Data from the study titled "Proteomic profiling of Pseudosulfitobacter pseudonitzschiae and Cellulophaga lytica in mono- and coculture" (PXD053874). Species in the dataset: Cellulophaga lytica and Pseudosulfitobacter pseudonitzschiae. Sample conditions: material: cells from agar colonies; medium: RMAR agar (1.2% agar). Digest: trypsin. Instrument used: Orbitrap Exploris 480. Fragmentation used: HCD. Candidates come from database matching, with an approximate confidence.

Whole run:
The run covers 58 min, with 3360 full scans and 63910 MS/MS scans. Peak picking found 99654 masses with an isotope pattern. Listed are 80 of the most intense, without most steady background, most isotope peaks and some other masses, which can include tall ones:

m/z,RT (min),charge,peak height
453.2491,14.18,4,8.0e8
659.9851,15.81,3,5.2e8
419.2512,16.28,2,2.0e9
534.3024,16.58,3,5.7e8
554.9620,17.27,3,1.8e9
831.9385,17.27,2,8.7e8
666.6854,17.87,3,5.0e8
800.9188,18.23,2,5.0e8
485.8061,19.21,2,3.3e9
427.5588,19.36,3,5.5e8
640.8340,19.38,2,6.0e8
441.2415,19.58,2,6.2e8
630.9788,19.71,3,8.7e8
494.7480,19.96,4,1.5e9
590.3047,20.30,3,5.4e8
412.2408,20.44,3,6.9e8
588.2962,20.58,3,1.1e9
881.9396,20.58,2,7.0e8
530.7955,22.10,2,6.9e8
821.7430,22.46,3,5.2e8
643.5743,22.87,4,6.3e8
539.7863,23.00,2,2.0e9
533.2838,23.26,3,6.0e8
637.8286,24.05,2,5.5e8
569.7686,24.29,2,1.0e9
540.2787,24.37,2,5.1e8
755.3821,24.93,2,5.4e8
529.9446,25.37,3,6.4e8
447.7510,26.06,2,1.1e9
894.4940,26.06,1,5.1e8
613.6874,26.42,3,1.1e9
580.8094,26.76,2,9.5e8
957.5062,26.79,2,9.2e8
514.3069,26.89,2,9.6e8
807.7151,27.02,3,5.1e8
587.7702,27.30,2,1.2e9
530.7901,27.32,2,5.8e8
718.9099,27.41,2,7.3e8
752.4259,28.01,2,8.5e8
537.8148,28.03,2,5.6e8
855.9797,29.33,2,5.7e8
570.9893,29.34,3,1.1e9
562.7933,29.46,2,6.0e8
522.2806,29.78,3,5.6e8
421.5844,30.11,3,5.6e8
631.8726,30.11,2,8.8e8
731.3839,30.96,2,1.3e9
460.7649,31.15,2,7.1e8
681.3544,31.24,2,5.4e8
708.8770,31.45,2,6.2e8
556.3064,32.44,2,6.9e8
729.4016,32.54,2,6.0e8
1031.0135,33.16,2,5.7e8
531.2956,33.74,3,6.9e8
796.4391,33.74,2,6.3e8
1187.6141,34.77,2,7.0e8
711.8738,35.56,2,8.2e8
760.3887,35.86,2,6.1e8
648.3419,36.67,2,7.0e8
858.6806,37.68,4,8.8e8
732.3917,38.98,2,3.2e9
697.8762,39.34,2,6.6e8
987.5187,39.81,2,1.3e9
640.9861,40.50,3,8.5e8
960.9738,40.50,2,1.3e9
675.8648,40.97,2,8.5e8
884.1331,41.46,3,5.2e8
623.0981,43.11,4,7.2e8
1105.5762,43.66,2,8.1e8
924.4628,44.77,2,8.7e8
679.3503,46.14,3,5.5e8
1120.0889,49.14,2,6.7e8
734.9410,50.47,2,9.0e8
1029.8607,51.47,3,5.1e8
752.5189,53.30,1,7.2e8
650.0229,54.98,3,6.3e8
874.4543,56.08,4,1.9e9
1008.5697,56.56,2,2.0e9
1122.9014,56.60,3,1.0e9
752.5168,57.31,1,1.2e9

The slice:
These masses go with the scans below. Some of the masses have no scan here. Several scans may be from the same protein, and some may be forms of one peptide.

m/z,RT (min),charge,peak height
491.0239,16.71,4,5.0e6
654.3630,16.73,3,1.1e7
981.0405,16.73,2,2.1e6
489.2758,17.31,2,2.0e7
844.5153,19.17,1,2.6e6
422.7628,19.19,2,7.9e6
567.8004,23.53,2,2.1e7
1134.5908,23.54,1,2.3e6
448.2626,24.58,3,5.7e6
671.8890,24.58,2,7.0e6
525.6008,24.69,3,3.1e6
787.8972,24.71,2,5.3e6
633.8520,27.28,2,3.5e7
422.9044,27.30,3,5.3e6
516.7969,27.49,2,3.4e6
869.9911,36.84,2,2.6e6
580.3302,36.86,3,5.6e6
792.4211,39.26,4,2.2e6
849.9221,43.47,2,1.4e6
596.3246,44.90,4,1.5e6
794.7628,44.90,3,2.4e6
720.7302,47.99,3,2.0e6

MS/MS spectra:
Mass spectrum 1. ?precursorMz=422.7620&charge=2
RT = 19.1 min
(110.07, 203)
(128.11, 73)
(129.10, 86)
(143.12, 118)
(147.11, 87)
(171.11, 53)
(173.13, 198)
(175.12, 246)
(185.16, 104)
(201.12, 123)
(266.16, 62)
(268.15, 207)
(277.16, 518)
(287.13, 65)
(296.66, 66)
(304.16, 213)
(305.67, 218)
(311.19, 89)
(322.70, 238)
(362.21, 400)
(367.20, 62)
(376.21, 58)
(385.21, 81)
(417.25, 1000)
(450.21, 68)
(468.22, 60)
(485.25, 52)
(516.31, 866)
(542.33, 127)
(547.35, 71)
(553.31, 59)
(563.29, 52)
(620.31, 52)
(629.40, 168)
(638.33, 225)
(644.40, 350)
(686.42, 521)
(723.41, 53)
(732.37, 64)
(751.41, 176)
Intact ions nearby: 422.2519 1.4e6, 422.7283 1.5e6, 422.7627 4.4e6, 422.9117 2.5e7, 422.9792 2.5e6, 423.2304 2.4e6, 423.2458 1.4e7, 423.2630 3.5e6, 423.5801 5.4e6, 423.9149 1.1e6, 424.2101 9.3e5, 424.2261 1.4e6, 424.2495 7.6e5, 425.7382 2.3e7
Ions assigned:
147.11 y1 +K
547.35 y5
644.40 y6 +P
322.70 y6^2
201.12 b2 +VT
385.21 b4 +PS
129.10 y1-18
367.20 b4-18
173.13 a2
Best match: VTPSSIIK (98%)
From: L-threonylcarbamoyladenylate synthase (Celly_0083, F0RFV8)
Probable co-eluting peptide: HKDSIGLVIER (3+, m/z 422.91): y1 175.12, b2 266.16, y2 304.16, y3 417.25, b4 468.22, y4 516.31, y5 629.40, b6 638.33, y6 686.42, b7 751.41

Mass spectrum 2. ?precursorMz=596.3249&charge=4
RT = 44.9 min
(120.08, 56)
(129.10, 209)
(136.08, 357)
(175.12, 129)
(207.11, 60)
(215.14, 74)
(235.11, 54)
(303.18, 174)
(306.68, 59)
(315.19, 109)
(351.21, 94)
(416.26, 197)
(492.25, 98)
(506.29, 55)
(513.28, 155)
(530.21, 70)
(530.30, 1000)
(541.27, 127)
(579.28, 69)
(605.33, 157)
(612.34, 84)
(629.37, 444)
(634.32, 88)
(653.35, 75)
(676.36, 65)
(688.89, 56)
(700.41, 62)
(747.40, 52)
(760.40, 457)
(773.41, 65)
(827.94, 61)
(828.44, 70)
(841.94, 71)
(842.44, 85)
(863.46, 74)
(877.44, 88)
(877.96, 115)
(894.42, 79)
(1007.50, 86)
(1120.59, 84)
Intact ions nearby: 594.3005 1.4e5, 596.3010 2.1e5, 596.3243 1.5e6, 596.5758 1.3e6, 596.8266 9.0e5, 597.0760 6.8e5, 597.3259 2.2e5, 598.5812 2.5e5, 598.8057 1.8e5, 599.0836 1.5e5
Ions assigned:
175.12 y1 +R
303.18 y2 +Q
416.26 y3 +L
530.30 y4 +N
629.37 y5 +V
315.19 y5^2
700.41 y6 +A
235.11 b2 +SF
492.25 b4 +KE
605.33 b5 +I
894.42 b8 +SSD
1007.50 b9 +I
1120.59 b10 +L
653.35 b12^2 +KG
760.40 b14^2 +VD
841.94 b15^2 +Y
513.28 y4-17
612.34 y5-17
306.68 y5-17^2
207.11 a2
120.08 immonium F
136.08 immonium Y
842.44 b15^2 13C
Best match: SFKEISSDILKGVDYAVNLQR (99%)
From: L-threonylcarbamoyladenylate synthase (Celly_0083, F0RFV8)

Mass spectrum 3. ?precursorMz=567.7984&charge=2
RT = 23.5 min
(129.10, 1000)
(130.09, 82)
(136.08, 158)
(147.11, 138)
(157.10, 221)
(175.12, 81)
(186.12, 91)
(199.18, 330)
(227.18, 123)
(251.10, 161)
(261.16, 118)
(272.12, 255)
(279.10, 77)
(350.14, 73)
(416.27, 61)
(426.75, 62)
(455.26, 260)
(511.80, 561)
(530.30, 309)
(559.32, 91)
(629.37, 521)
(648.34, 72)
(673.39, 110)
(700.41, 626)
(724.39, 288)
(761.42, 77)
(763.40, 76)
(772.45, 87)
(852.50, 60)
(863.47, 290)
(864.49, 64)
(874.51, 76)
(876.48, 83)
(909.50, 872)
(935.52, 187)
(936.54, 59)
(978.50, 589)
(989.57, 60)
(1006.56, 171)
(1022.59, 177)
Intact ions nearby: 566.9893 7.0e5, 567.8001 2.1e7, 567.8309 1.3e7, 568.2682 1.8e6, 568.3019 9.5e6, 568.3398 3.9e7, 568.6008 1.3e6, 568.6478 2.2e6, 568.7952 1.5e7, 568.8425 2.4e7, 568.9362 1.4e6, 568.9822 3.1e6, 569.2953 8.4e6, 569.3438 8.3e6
Against scan 2, the neutral mass is about 1247.69 Da lighter. Shared peaks include scan 2's y1, y3, y4, y5 and y6.
Ions assigned:
175.12 y1 +R
416.27 y3 +LQ
530.30 y4 +N
629.37 y5 +V
700.41 y6 +A
863.47 y7 +Y
978.50 y8 +D
157.10 b2 +GV
272.12 b3 +D
129.10 a2
251.10 int. DY-28
279.10 int. DY
350.14 int. DYA
136.08 immonium Y
Best match: GVDYAVNLQR (99%)
From: L-threonylcarbamoyladenylate synthase (Celly_0083, F0RFV8)
Probable co-eluting peptide: KAYVADLLNK (2+, m/z 567.83): y1 147.11, y2 261.16, y6 673.39, b7 761.42, y7 772.45, y8 935.52, y9 1006.56

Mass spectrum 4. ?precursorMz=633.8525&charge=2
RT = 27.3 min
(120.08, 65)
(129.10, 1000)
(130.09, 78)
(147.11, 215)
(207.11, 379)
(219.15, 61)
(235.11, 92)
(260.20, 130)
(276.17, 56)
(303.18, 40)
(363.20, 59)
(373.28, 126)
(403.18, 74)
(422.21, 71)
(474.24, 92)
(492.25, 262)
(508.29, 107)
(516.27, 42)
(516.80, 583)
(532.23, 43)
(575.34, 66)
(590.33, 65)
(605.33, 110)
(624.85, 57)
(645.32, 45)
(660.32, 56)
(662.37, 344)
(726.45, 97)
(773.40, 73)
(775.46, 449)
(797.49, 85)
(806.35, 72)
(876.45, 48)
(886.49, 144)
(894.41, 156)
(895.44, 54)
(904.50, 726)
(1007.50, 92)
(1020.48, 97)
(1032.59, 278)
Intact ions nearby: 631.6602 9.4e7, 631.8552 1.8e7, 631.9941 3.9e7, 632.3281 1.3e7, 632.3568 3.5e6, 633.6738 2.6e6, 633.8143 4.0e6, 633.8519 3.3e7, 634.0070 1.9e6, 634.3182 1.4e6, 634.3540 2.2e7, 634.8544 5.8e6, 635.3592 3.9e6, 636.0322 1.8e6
Compared with scan 2, this peptide measures about 1115.58 Da lighter. Recurring here: scan 2's b2, b4, b5, b8 and b9.
Ions assigned:
147.11 y1 +K
260.20 y2 +L
373.28 y3 +I
575.34 y5 +SD
662.37 y6 +S
775.46 y7 +I
904.50 y8 +E
1032.59 y9 +K
516.80 y9^2
590.33 y10^2 +F
235.11 b2 +SF
363.20 b3 +K
492.25 b4 +E
605.33 b5 +I
894.41 b8 +SSD
1007.50 b9 +I
129.10 y1-18
130.09 y1-17
886.49 y8-18
508.29 y9-17^2
474.24 b4-18
207.11 a2
276.17 int. FK
403.18 int. ISSD
120.08 immonium F
Best match: SFKEISSDILK (99%)
From: L-threonylcarbamoyladenylate synthase (Celly_0083, F0RFV8)

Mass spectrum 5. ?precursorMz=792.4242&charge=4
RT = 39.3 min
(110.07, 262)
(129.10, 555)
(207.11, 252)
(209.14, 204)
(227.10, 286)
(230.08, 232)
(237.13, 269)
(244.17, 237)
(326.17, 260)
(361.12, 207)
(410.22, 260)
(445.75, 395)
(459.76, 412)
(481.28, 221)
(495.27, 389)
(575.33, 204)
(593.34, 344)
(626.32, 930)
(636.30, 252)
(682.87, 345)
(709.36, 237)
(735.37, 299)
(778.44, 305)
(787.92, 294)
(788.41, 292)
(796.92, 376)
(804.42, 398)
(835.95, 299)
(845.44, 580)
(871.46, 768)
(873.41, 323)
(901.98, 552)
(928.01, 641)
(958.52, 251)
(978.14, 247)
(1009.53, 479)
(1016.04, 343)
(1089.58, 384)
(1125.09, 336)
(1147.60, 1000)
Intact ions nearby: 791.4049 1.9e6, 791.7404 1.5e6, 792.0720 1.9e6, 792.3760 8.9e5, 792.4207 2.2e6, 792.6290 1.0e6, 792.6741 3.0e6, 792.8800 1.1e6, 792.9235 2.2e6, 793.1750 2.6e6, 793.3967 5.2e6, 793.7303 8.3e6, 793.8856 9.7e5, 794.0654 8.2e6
Ions assigned:
244.17 y2 +PK
636.30 y5 +YDN
735.37 y6 +V
1147.60 y10
787.92 y14^2
845.44 y15^2 +D
901.98 y16^2 +I
958.52 y17^2 +I
1016.04 y18^2 +D
1089.58 y19^2 +F
1125.09 y20^2 +A
237.13 b2 +HV
593.34 b5 +EKV
410.22 b7^2 +PE
459.76 b8^2 +V
495.27 b9^2 +A
626.32 b11^2 +FD
682.87 b12^2 +I
796.92 b14^2 +ID
129.10 y1-18
575.33 b5-18
788.41 b14-17^2
209.14 a2
227.10 int. PE
230.08 int. DN
326.17 int. VPE
110.07 immonium H
Best match: HVEKVPEVAFDIIDIADKPTTIVYDNPK (99%)
From: L-threonylcarbamoyladenylate synthase (Celly_0083, F0RFV8)

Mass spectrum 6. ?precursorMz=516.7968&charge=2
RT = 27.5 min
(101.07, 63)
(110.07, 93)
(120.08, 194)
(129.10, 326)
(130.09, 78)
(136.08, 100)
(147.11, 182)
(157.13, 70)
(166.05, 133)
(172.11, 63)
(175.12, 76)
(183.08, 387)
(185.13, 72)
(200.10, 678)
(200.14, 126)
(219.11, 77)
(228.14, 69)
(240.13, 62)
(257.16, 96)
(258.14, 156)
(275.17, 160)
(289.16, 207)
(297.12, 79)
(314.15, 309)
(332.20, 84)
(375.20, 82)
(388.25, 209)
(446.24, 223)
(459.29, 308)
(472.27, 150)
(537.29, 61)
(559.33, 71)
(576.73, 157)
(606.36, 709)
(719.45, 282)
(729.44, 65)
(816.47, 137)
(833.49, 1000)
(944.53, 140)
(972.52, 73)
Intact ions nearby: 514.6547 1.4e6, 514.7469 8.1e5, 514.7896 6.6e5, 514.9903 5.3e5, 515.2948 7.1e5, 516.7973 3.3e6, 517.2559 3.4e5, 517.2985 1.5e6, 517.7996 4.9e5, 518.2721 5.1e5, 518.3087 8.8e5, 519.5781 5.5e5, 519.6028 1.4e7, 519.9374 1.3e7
Ions assigned:
147.11 y1 +K
275.17 y2 +Q
388.25 y3 +L
459.29 y4 +A
606.36 y5 +F
719.45 y6 +I
833.49 y7 +N
200.10 b2 +AQ
314.15 b3 +N
129.10 y1-18
130.09 y1-17
257.16 y2-18
258.14 y2-17
183.08 b2-17
297.12 b3-17
172.11 a2
157.13 int. AL-28
185.13 int. AL
200.14 int. NI-28
219.11 int. FA
228.14 int. NI
332.20 int. IFA
375.20 int. NIF
446.24 int. NIFA
101.07 immonium Q
120.08 immonium F
Best match: AQNIFALQK (99%)
From: histidine kinase (Celly_2659, F0R9Y1)

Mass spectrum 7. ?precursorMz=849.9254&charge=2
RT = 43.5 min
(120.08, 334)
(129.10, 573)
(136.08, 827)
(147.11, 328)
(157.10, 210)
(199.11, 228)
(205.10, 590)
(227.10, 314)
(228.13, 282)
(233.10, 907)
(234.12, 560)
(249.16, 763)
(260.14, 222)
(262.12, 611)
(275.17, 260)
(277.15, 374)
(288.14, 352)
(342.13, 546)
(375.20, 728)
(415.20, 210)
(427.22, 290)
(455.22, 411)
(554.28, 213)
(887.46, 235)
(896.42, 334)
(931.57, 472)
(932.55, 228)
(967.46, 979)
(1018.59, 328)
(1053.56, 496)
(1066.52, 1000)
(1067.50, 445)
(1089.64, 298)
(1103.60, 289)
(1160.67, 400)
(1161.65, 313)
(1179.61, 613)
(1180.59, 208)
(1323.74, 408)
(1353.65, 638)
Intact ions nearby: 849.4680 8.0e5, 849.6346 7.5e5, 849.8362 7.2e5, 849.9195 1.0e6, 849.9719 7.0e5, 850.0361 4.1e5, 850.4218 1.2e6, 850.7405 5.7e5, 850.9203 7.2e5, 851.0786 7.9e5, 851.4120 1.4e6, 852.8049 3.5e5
Ions assigned:
147.11 y1 +K
896.42 y7
967.46 y8 +A
1066.52 y9 +V
1179.61 y10 +L
1353.65 y11 +C[+71.0371]
233.10 b2 +TM
129.10 y1-18
205.10 a2
120.08 immonium F
Best match: TMIC[+71.0371]LVANDFMLEK (90%)
From: L-threonylcarbamoyladenylate synthase (Celly_0083, F0RFV8)

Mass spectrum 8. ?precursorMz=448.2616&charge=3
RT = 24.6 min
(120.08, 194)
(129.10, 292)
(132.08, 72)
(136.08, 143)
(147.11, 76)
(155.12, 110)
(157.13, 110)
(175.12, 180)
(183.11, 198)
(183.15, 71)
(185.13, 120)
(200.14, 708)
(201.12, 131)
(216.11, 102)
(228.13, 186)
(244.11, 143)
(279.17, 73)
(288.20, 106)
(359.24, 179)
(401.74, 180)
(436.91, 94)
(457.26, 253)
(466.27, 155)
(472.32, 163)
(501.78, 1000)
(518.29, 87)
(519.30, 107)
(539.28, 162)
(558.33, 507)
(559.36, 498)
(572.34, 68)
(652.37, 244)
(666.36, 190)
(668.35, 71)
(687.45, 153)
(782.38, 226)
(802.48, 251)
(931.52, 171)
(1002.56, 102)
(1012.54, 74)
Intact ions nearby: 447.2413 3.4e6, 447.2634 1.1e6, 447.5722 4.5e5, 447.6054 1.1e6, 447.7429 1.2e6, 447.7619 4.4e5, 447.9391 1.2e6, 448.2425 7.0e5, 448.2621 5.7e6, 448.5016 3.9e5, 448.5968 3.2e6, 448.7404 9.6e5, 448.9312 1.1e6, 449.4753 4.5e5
Ions assigned:
175.12 y1 +R
288.20 y2 +I
359.24 y3 +A
472.32 y4 +L
559.36 y5 +S
687.45 y6 +K
802.48 y7 +D
401.74 y7^2
931.52 y8 +E
466.27 y8^2
1002.56 y9 +A
501.78 y9^2
558.33 y10^2 +I
228.13 b2 +NL
457.26 y8-18^2
200.14 a2
157.13 int. IA-28
183.11 int. SL-18
185.13 int. IA
201.12 int. SL
Best match: NLIAEDKSLAIR (99%)
From: L-threonylcarbamoyladenylate synthase (Celly_0083, F0RFV8)

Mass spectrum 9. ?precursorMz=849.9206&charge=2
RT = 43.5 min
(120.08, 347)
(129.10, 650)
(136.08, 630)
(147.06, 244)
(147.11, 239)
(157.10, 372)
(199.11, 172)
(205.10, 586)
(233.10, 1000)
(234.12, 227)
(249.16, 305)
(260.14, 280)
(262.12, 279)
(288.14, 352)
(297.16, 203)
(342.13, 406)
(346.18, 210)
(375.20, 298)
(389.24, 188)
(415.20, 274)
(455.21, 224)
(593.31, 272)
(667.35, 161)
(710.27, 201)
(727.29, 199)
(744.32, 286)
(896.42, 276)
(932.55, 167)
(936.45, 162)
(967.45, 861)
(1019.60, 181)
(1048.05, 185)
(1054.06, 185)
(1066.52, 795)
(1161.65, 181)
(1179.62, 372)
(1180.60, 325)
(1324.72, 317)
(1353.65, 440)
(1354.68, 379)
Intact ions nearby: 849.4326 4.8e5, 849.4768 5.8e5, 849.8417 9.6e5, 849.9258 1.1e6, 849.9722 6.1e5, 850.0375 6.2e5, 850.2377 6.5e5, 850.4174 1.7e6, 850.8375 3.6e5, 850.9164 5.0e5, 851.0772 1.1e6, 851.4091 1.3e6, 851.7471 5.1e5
The same precursor as scan 7 and at about the same time. Shared peaks include that scan's b2, y1, y7, y8, y9 and y11.
Ions assigned:
147.11 y1 +K
389.24 y3 +LE
667.35 y5 +FM
896.42 y7 +ND
967.45 y8 +A
1066.52 y9 +V
1353.65 y11 +C[+71.0371]L
233.10 b2 +TM
346.18 b3 +I
129.10 y1-18
205.10 a2
260.14 int. IC[+71.0371]-28
288.14 int. IC[+71.0371]
120.08 immonium F
Best match: TMIC[+71.0371]LVANDFMLEK (90%)
From: L-threonylcarbamoyladenylate synthase (Celly_0083, F0RFV8)

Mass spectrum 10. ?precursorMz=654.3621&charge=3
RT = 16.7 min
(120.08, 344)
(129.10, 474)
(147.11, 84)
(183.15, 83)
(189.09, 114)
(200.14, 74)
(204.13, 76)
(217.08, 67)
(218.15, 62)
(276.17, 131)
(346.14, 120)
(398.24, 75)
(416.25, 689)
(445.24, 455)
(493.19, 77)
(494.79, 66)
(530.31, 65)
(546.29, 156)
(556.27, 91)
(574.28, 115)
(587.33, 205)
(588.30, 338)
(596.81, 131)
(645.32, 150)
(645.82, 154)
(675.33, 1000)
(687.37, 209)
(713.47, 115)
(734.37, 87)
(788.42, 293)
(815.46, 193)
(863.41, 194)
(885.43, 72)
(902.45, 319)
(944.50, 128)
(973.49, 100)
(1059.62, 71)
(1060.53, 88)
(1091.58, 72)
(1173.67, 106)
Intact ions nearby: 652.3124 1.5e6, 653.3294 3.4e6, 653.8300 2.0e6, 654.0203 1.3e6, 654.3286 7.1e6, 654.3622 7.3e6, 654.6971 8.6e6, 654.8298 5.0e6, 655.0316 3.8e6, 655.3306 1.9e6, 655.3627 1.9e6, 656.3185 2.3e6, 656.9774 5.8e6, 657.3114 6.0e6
Ions assigned:
147.11 y1 +K
218.15 y2 +A
416.25 y4 +PT
588.30 y6 +GD
675.33 y7 +S
788.42 y8 +L
902.45 y9 +N
973.49 y10 +A
1060.53 y11 +S
276.17 b2 +FK
713.47 b6
494.79 b9^2 +STS
1059.62 b10 +A
530.31 b10^2
1173.67 b11 +N
587.33 b11^2
129.10 y1-18
200.14 y2-18
398.24 y4-18
885.43 y9-17
189.09 int. ST
120.08 immonium F
Best match: FKKPIVSTSANLSGDPTAK (99%)
From: L-threonylcarbamoyladenylate synthase (Celly_0083, F0RFV8)
Probable co-eluting peptide: DTFEKIEPGSGK (2+, m/z 654.33): y2 204.13, b2 217.08, y5 445.24, b4 493.19, y6 574.28, y7 687.37, b6 734.37, y8 815.46, b7 863.41, y9 944.50, y10 1091.58

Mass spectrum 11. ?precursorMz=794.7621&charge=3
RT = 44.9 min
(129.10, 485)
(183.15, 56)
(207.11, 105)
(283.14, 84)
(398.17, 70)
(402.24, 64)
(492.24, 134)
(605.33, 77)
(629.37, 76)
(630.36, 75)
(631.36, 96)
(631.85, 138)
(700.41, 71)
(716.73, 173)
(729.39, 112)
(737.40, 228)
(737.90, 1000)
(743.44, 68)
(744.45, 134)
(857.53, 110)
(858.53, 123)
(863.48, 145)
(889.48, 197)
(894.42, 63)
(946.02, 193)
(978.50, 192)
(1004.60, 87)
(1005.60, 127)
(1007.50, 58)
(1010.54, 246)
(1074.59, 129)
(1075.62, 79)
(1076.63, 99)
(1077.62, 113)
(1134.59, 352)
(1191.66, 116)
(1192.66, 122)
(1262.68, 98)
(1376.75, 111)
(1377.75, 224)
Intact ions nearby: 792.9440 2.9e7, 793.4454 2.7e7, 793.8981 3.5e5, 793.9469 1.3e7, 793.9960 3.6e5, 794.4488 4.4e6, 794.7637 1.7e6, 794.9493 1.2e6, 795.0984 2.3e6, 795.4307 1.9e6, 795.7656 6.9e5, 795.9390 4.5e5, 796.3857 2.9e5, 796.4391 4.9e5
The same neutral mass as scan 2, in a different charge state and at about the same time. Shared peaks include scan 2's b4, b5, b8, b9, y5 and y6.
Ions assigned:
629.37 y5
700.41 y6 +A
863.48 y7 +Y
978.50 y8 +D
1134.59 y10 +GV
1262.68 y11 +K
631.85 y11^2
889.48 y16^2
946.02 y17^2 +I
1010.54 y18^2 +E
1074.59 y19^2 +K
716.73 y19^3
492.24 b4
605.33 b5 +I
894.42 b8 +SSD
1007.50 b9 +I
207.11 a2
Best match: SFKEISSDILKGVDYAVNLQR (99%)
From: L-threonylcarbamoyladenylate synthase (Celly_0083, F0RFV8)

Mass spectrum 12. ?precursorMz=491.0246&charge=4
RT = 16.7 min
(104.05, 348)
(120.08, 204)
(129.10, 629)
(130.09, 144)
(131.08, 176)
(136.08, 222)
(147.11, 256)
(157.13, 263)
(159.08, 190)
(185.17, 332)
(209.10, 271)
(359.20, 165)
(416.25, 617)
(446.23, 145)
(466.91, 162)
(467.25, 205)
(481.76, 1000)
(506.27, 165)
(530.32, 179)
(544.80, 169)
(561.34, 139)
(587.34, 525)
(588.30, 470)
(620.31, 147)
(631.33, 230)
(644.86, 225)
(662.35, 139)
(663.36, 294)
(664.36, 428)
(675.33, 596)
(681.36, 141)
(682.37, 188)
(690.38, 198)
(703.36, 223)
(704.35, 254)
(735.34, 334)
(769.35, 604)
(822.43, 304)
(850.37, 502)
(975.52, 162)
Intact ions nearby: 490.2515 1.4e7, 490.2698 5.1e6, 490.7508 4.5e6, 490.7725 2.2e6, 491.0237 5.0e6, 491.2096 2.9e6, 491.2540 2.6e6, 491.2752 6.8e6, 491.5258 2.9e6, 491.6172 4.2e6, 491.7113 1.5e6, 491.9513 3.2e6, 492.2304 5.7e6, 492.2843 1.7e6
The same neutral mass as scan 10, at another charge and at about the same time. Recurring here: that scan's b10^2, b11^2, y1, y4, y6 and y7.
Ions assigned:
147.11 y1 +K
416.25 y4 +PTA
588.30 y6 +GD
675.33 y7 +S
530.32 b10^2
587.34 b11^2 +N
129.10 y1-18
130.09 y1-17
120.08 immonium F
Best match: FKKPIVSTSANLSGDPTAK (90%)
From: L-threonylcarbamoyladenylate synthase (Celly_0083, F0RFV8)
Probable co-eluting peptide: MDDNFSPR (2+, m/z 491.21): y3 359.20, y4 506.27, y5 620.31, y6 735.34, y7 850.37

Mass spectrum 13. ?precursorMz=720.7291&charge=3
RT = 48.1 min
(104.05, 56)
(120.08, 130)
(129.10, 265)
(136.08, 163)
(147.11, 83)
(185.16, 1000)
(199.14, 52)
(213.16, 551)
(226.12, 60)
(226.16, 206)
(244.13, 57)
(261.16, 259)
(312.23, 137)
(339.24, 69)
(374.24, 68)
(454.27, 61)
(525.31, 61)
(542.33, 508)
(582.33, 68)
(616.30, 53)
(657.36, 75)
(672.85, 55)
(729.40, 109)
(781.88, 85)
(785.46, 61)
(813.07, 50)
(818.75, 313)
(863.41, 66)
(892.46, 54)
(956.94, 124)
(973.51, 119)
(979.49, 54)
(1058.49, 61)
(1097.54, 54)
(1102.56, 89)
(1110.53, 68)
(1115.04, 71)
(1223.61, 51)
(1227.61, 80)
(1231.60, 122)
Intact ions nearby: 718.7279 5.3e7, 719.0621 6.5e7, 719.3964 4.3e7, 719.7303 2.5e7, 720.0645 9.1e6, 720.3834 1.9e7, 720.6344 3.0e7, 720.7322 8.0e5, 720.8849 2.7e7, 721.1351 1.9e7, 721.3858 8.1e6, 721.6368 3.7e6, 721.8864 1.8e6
Ions assigned: none made
Best match: unassigned
Seems to contain ions of: IVVLPKIDQFYSMIEEGMKDPAINK (4+, m/z 720.38): y1 147.11, b2 213.16, y2 261.16, b3 312.23, y3 374.24, y5 542.33, y6 657.36, y7 785.46, y9 973.51, y10 1102.56, y11 1231.60

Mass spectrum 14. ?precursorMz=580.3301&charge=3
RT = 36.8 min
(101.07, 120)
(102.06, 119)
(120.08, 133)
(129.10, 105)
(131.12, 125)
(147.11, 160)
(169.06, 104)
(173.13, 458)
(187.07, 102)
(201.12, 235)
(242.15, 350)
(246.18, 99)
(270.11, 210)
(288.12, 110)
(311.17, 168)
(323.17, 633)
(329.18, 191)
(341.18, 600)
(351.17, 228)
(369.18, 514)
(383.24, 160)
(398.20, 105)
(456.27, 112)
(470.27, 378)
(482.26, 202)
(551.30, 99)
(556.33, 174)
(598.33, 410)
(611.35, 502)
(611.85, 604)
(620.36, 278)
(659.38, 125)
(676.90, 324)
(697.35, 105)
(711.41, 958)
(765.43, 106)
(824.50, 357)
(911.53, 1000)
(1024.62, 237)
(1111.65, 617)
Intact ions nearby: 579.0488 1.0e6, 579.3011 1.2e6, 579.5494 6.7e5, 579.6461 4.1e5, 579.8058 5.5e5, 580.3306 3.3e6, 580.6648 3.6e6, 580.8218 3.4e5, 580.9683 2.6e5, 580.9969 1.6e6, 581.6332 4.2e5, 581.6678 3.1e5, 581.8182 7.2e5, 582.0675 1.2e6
Ions assigned:
147.11 y1 +K
246.18 y2 +V
383.24 y3 +H
470.27 y4 +S
598.33 y5 +Q
711.41 y6 +L
824.50 y7 +I
911.53 y8 +S
456.27 y8^2
1024.62 y9 +L
1111.65 y10 +S
556.33 y10^2
620.36 y11^2 +Q
676.90 y12^2 +L
187.07 b2 +EG
288.12 b3 +T
129.10 y1-18
611.35 y11-18^2
611.85 y11-17^2
169.06 b2-18
270.11 b3-18
369.18 b4-18
482.26 b5-18
697.35 b7-18
102.06 a1
173.13 int. TV-28
201.12 int. TV
242.15 int. LQ
311.17 int. LQS-18
329.18 int. LQS
101.07 immonium Q
Best match: EGTVLQSLSILQSHVK (99%)
From: histidine kinase (Celly_2659, F0R9Y1)

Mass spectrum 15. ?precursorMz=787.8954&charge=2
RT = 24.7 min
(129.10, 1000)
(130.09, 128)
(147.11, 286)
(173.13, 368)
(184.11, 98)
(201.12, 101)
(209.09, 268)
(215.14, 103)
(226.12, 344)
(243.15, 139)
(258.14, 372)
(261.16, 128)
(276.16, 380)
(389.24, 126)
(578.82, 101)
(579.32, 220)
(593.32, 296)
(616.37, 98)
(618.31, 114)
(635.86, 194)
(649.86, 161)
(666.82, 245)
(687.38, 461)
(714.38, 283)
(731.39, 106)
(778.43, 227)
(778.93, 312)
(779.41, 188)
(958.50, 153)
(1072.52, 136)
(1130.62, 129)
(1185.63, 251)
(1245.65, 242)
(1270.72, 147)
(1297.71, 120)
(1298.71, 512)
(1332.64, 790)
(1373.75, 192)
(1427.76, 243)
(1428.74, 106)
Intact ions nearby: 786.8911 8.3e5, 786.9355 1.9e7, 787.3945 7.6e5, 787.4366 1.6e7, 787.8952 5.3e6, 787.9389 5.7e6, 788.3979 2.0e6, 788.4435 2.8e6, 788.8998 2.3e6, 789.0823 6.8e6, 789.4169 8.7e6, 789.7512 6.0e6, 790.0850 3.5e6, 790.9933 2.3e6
Ions assigned:
147.11 y1 +K
261.16 y2 +N
618.31 y5 +DEI
731.39 y6 +I
1332.64 y11
666.82 y11^2
243.15 b2 +NK
1072.52 b9
129.10 y1-18
130.09 y1-17
226.12 b2-17
Best match: NKPDQNFIDEINK (99%)
From: L-threonylcarbamoyladenylate synthase (Celly_0083, F0RFV8)

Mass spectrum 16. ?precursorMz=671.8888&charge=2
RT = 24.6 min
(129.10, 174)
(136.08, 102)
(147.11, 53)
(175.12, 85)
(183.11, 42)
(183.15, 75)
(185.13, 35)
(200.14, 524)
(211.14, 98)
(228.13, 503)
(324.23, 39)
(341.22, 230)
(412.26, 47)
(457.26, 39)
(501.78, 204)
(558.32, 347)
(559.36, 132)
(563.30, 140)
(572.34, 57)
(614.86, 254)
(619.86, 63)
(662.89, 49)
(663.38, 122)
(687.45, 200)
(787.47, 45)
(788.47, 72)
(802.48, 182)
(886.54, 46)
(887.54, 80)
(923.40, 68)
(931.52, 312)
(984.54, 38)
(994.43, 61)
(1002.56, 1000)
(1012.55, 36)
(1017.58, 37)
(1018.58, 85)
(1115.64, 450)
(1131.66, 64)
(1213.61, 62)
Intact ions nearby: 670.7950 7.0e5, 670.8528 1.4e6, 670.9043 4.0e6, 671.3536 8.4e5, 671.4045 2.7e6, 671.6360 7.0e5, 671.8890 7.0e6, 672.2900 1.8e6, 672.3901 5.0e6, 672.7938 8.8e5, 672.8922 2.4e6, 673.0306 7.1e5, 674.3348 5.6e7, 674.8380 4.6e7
The same neutral mass as scan 8, at another charge and at about the same time. The peaks in common include scan 8's y1, y5, y6, y7, y8, y9, y9^2 and y10^2.
Ions assigned:
175.12 y1 +R
559.36 y5
687.45 y6 +K
802.48 y7 +D
931.52 y8 +E
1002.56 y9 +A
501.78 y9^2
1115.64 y10 +I
558.32 y10^2
614.86 y11^2 +L
228.13 b2 +NL
341.22 b3 +I
412.26 b4 +A
984.54 b9
457.26 y8-18^2
200.14 a2
662.89 p-18^2
663.38 p-17^2
185.13 int. IA
Best match: NLIAEDKSLAIR (99%)
From: L-threonylcarbamoyladenylate synthase (Celly_0083, F0RFV8)
Probable co-eluting peptide: LPLMVSKPLTNK (2+, m/z 670.90): y1 147.11, b2 211.14, y5 572.34, y7 787.47, y8 886.54, y9 1017.58

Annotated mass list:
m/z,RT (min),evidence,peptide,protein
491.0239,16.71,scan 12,FKKPIVSTSANLSGDPTAK,L-threonylcarbamoyladenylate synthase (F0RFV8)
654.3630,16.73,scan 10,FKKPIVSTSANLSGDPTAK,L-threonylcarbamoyladenylate synthase (F0RFV8)
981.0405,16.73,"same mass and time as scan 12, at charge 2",FKKPIVSTSANLSGDPTAK,L-threonylcarbamoyladenylate synthase (F0RFV8)
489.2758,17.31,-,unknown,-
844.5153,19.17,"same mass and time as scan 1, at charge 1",VTPSSIIK,L-threonylcarbamoyladenylate synthase (F0RFV8)
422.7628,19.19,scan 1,VTPSSIIK,L-threonylcarbamoyladenylate synthase (F0RFV8)
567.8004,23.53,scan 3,GVDYAVNLQR,L-threonylcarbamoyladenylate synthase (F0RFV8)
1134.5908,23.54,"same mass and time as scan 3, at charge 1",GVDYAVNLQR,L-threonylcarbamoyladenylate synthase (F0RFV8)
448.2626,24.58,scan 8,NLIAEDKSLAIR,L-threonylcarbamoyladenylate synthase (F0RFV8)
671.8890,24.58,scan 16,NLIAEDKSLAIR,L-threonylcarbamoyladenylate synthase (F0RFV8)
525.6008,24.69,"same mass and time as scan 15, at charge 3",NKPDQNFIDEINK,L-threonylcarbamoyladenylate synthase (F0RFV8)
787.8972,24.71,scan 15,NKPDQNFIDEINK,L-threonylcarbamoyladenylate synthase (F0RFV8)
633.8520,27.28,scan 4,SFKEISSDILK,L-threonylcarbamoyladenylate synthase (F0RFV8)
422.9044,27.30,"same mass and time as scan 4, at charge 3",SFKEISSDILK,L-threonylcarbamoyladenylate synthase (F0RFV8)
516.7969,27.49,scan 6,AQNIFALQK,histidine kinase (F0R9Y1)
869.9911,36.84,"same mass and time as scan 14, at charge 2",EGTVLQSLSILQSHVK,histidine kinase (F0R9Y1)
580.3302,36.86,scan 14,EGTVLQSLSILQSHVK,histidine kinase (F0R9Y1)
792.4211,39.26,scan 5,HVEKVPEVAFDIIDIADKPTTIVYDNPK,L-threonylcarbamoyladenylate synthase (F0RFV8)
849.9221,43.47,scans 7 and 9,TMIC[+71.0371]LVANDFMLEK,L-threonylcarbamoyladenylate synthase (F0RFV8)
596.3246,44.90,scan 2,SFKEISSDILKGVDYAVNLQR,L-threonylcarbamoyladenylate synthase (F0RFV8)
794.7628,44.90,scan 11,SFKEISSDILKGVDYAVNLQR,L-threonylcarbamoyladenylate synthase (F0RFV8)
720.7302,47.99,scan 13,unknown,-

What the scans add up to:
- Scans 1, 2, 3, 4, 5, 7, 8, 9, 10, 11, 12, 15 and 16: 9 peptides of L-threonylcarbamoyladenylate synthase (Celly_0083, F0RFV8). These scans cover residues 5-17, 62-103, 108-119, 133-172 and 177-184 of its 196 residues.
- Scans 6 and 14: 2 peptides of histidine kinase (Celly_2659, F0R9Y1). These scans cover residues 118-126 and 131-146 of its 659 residues.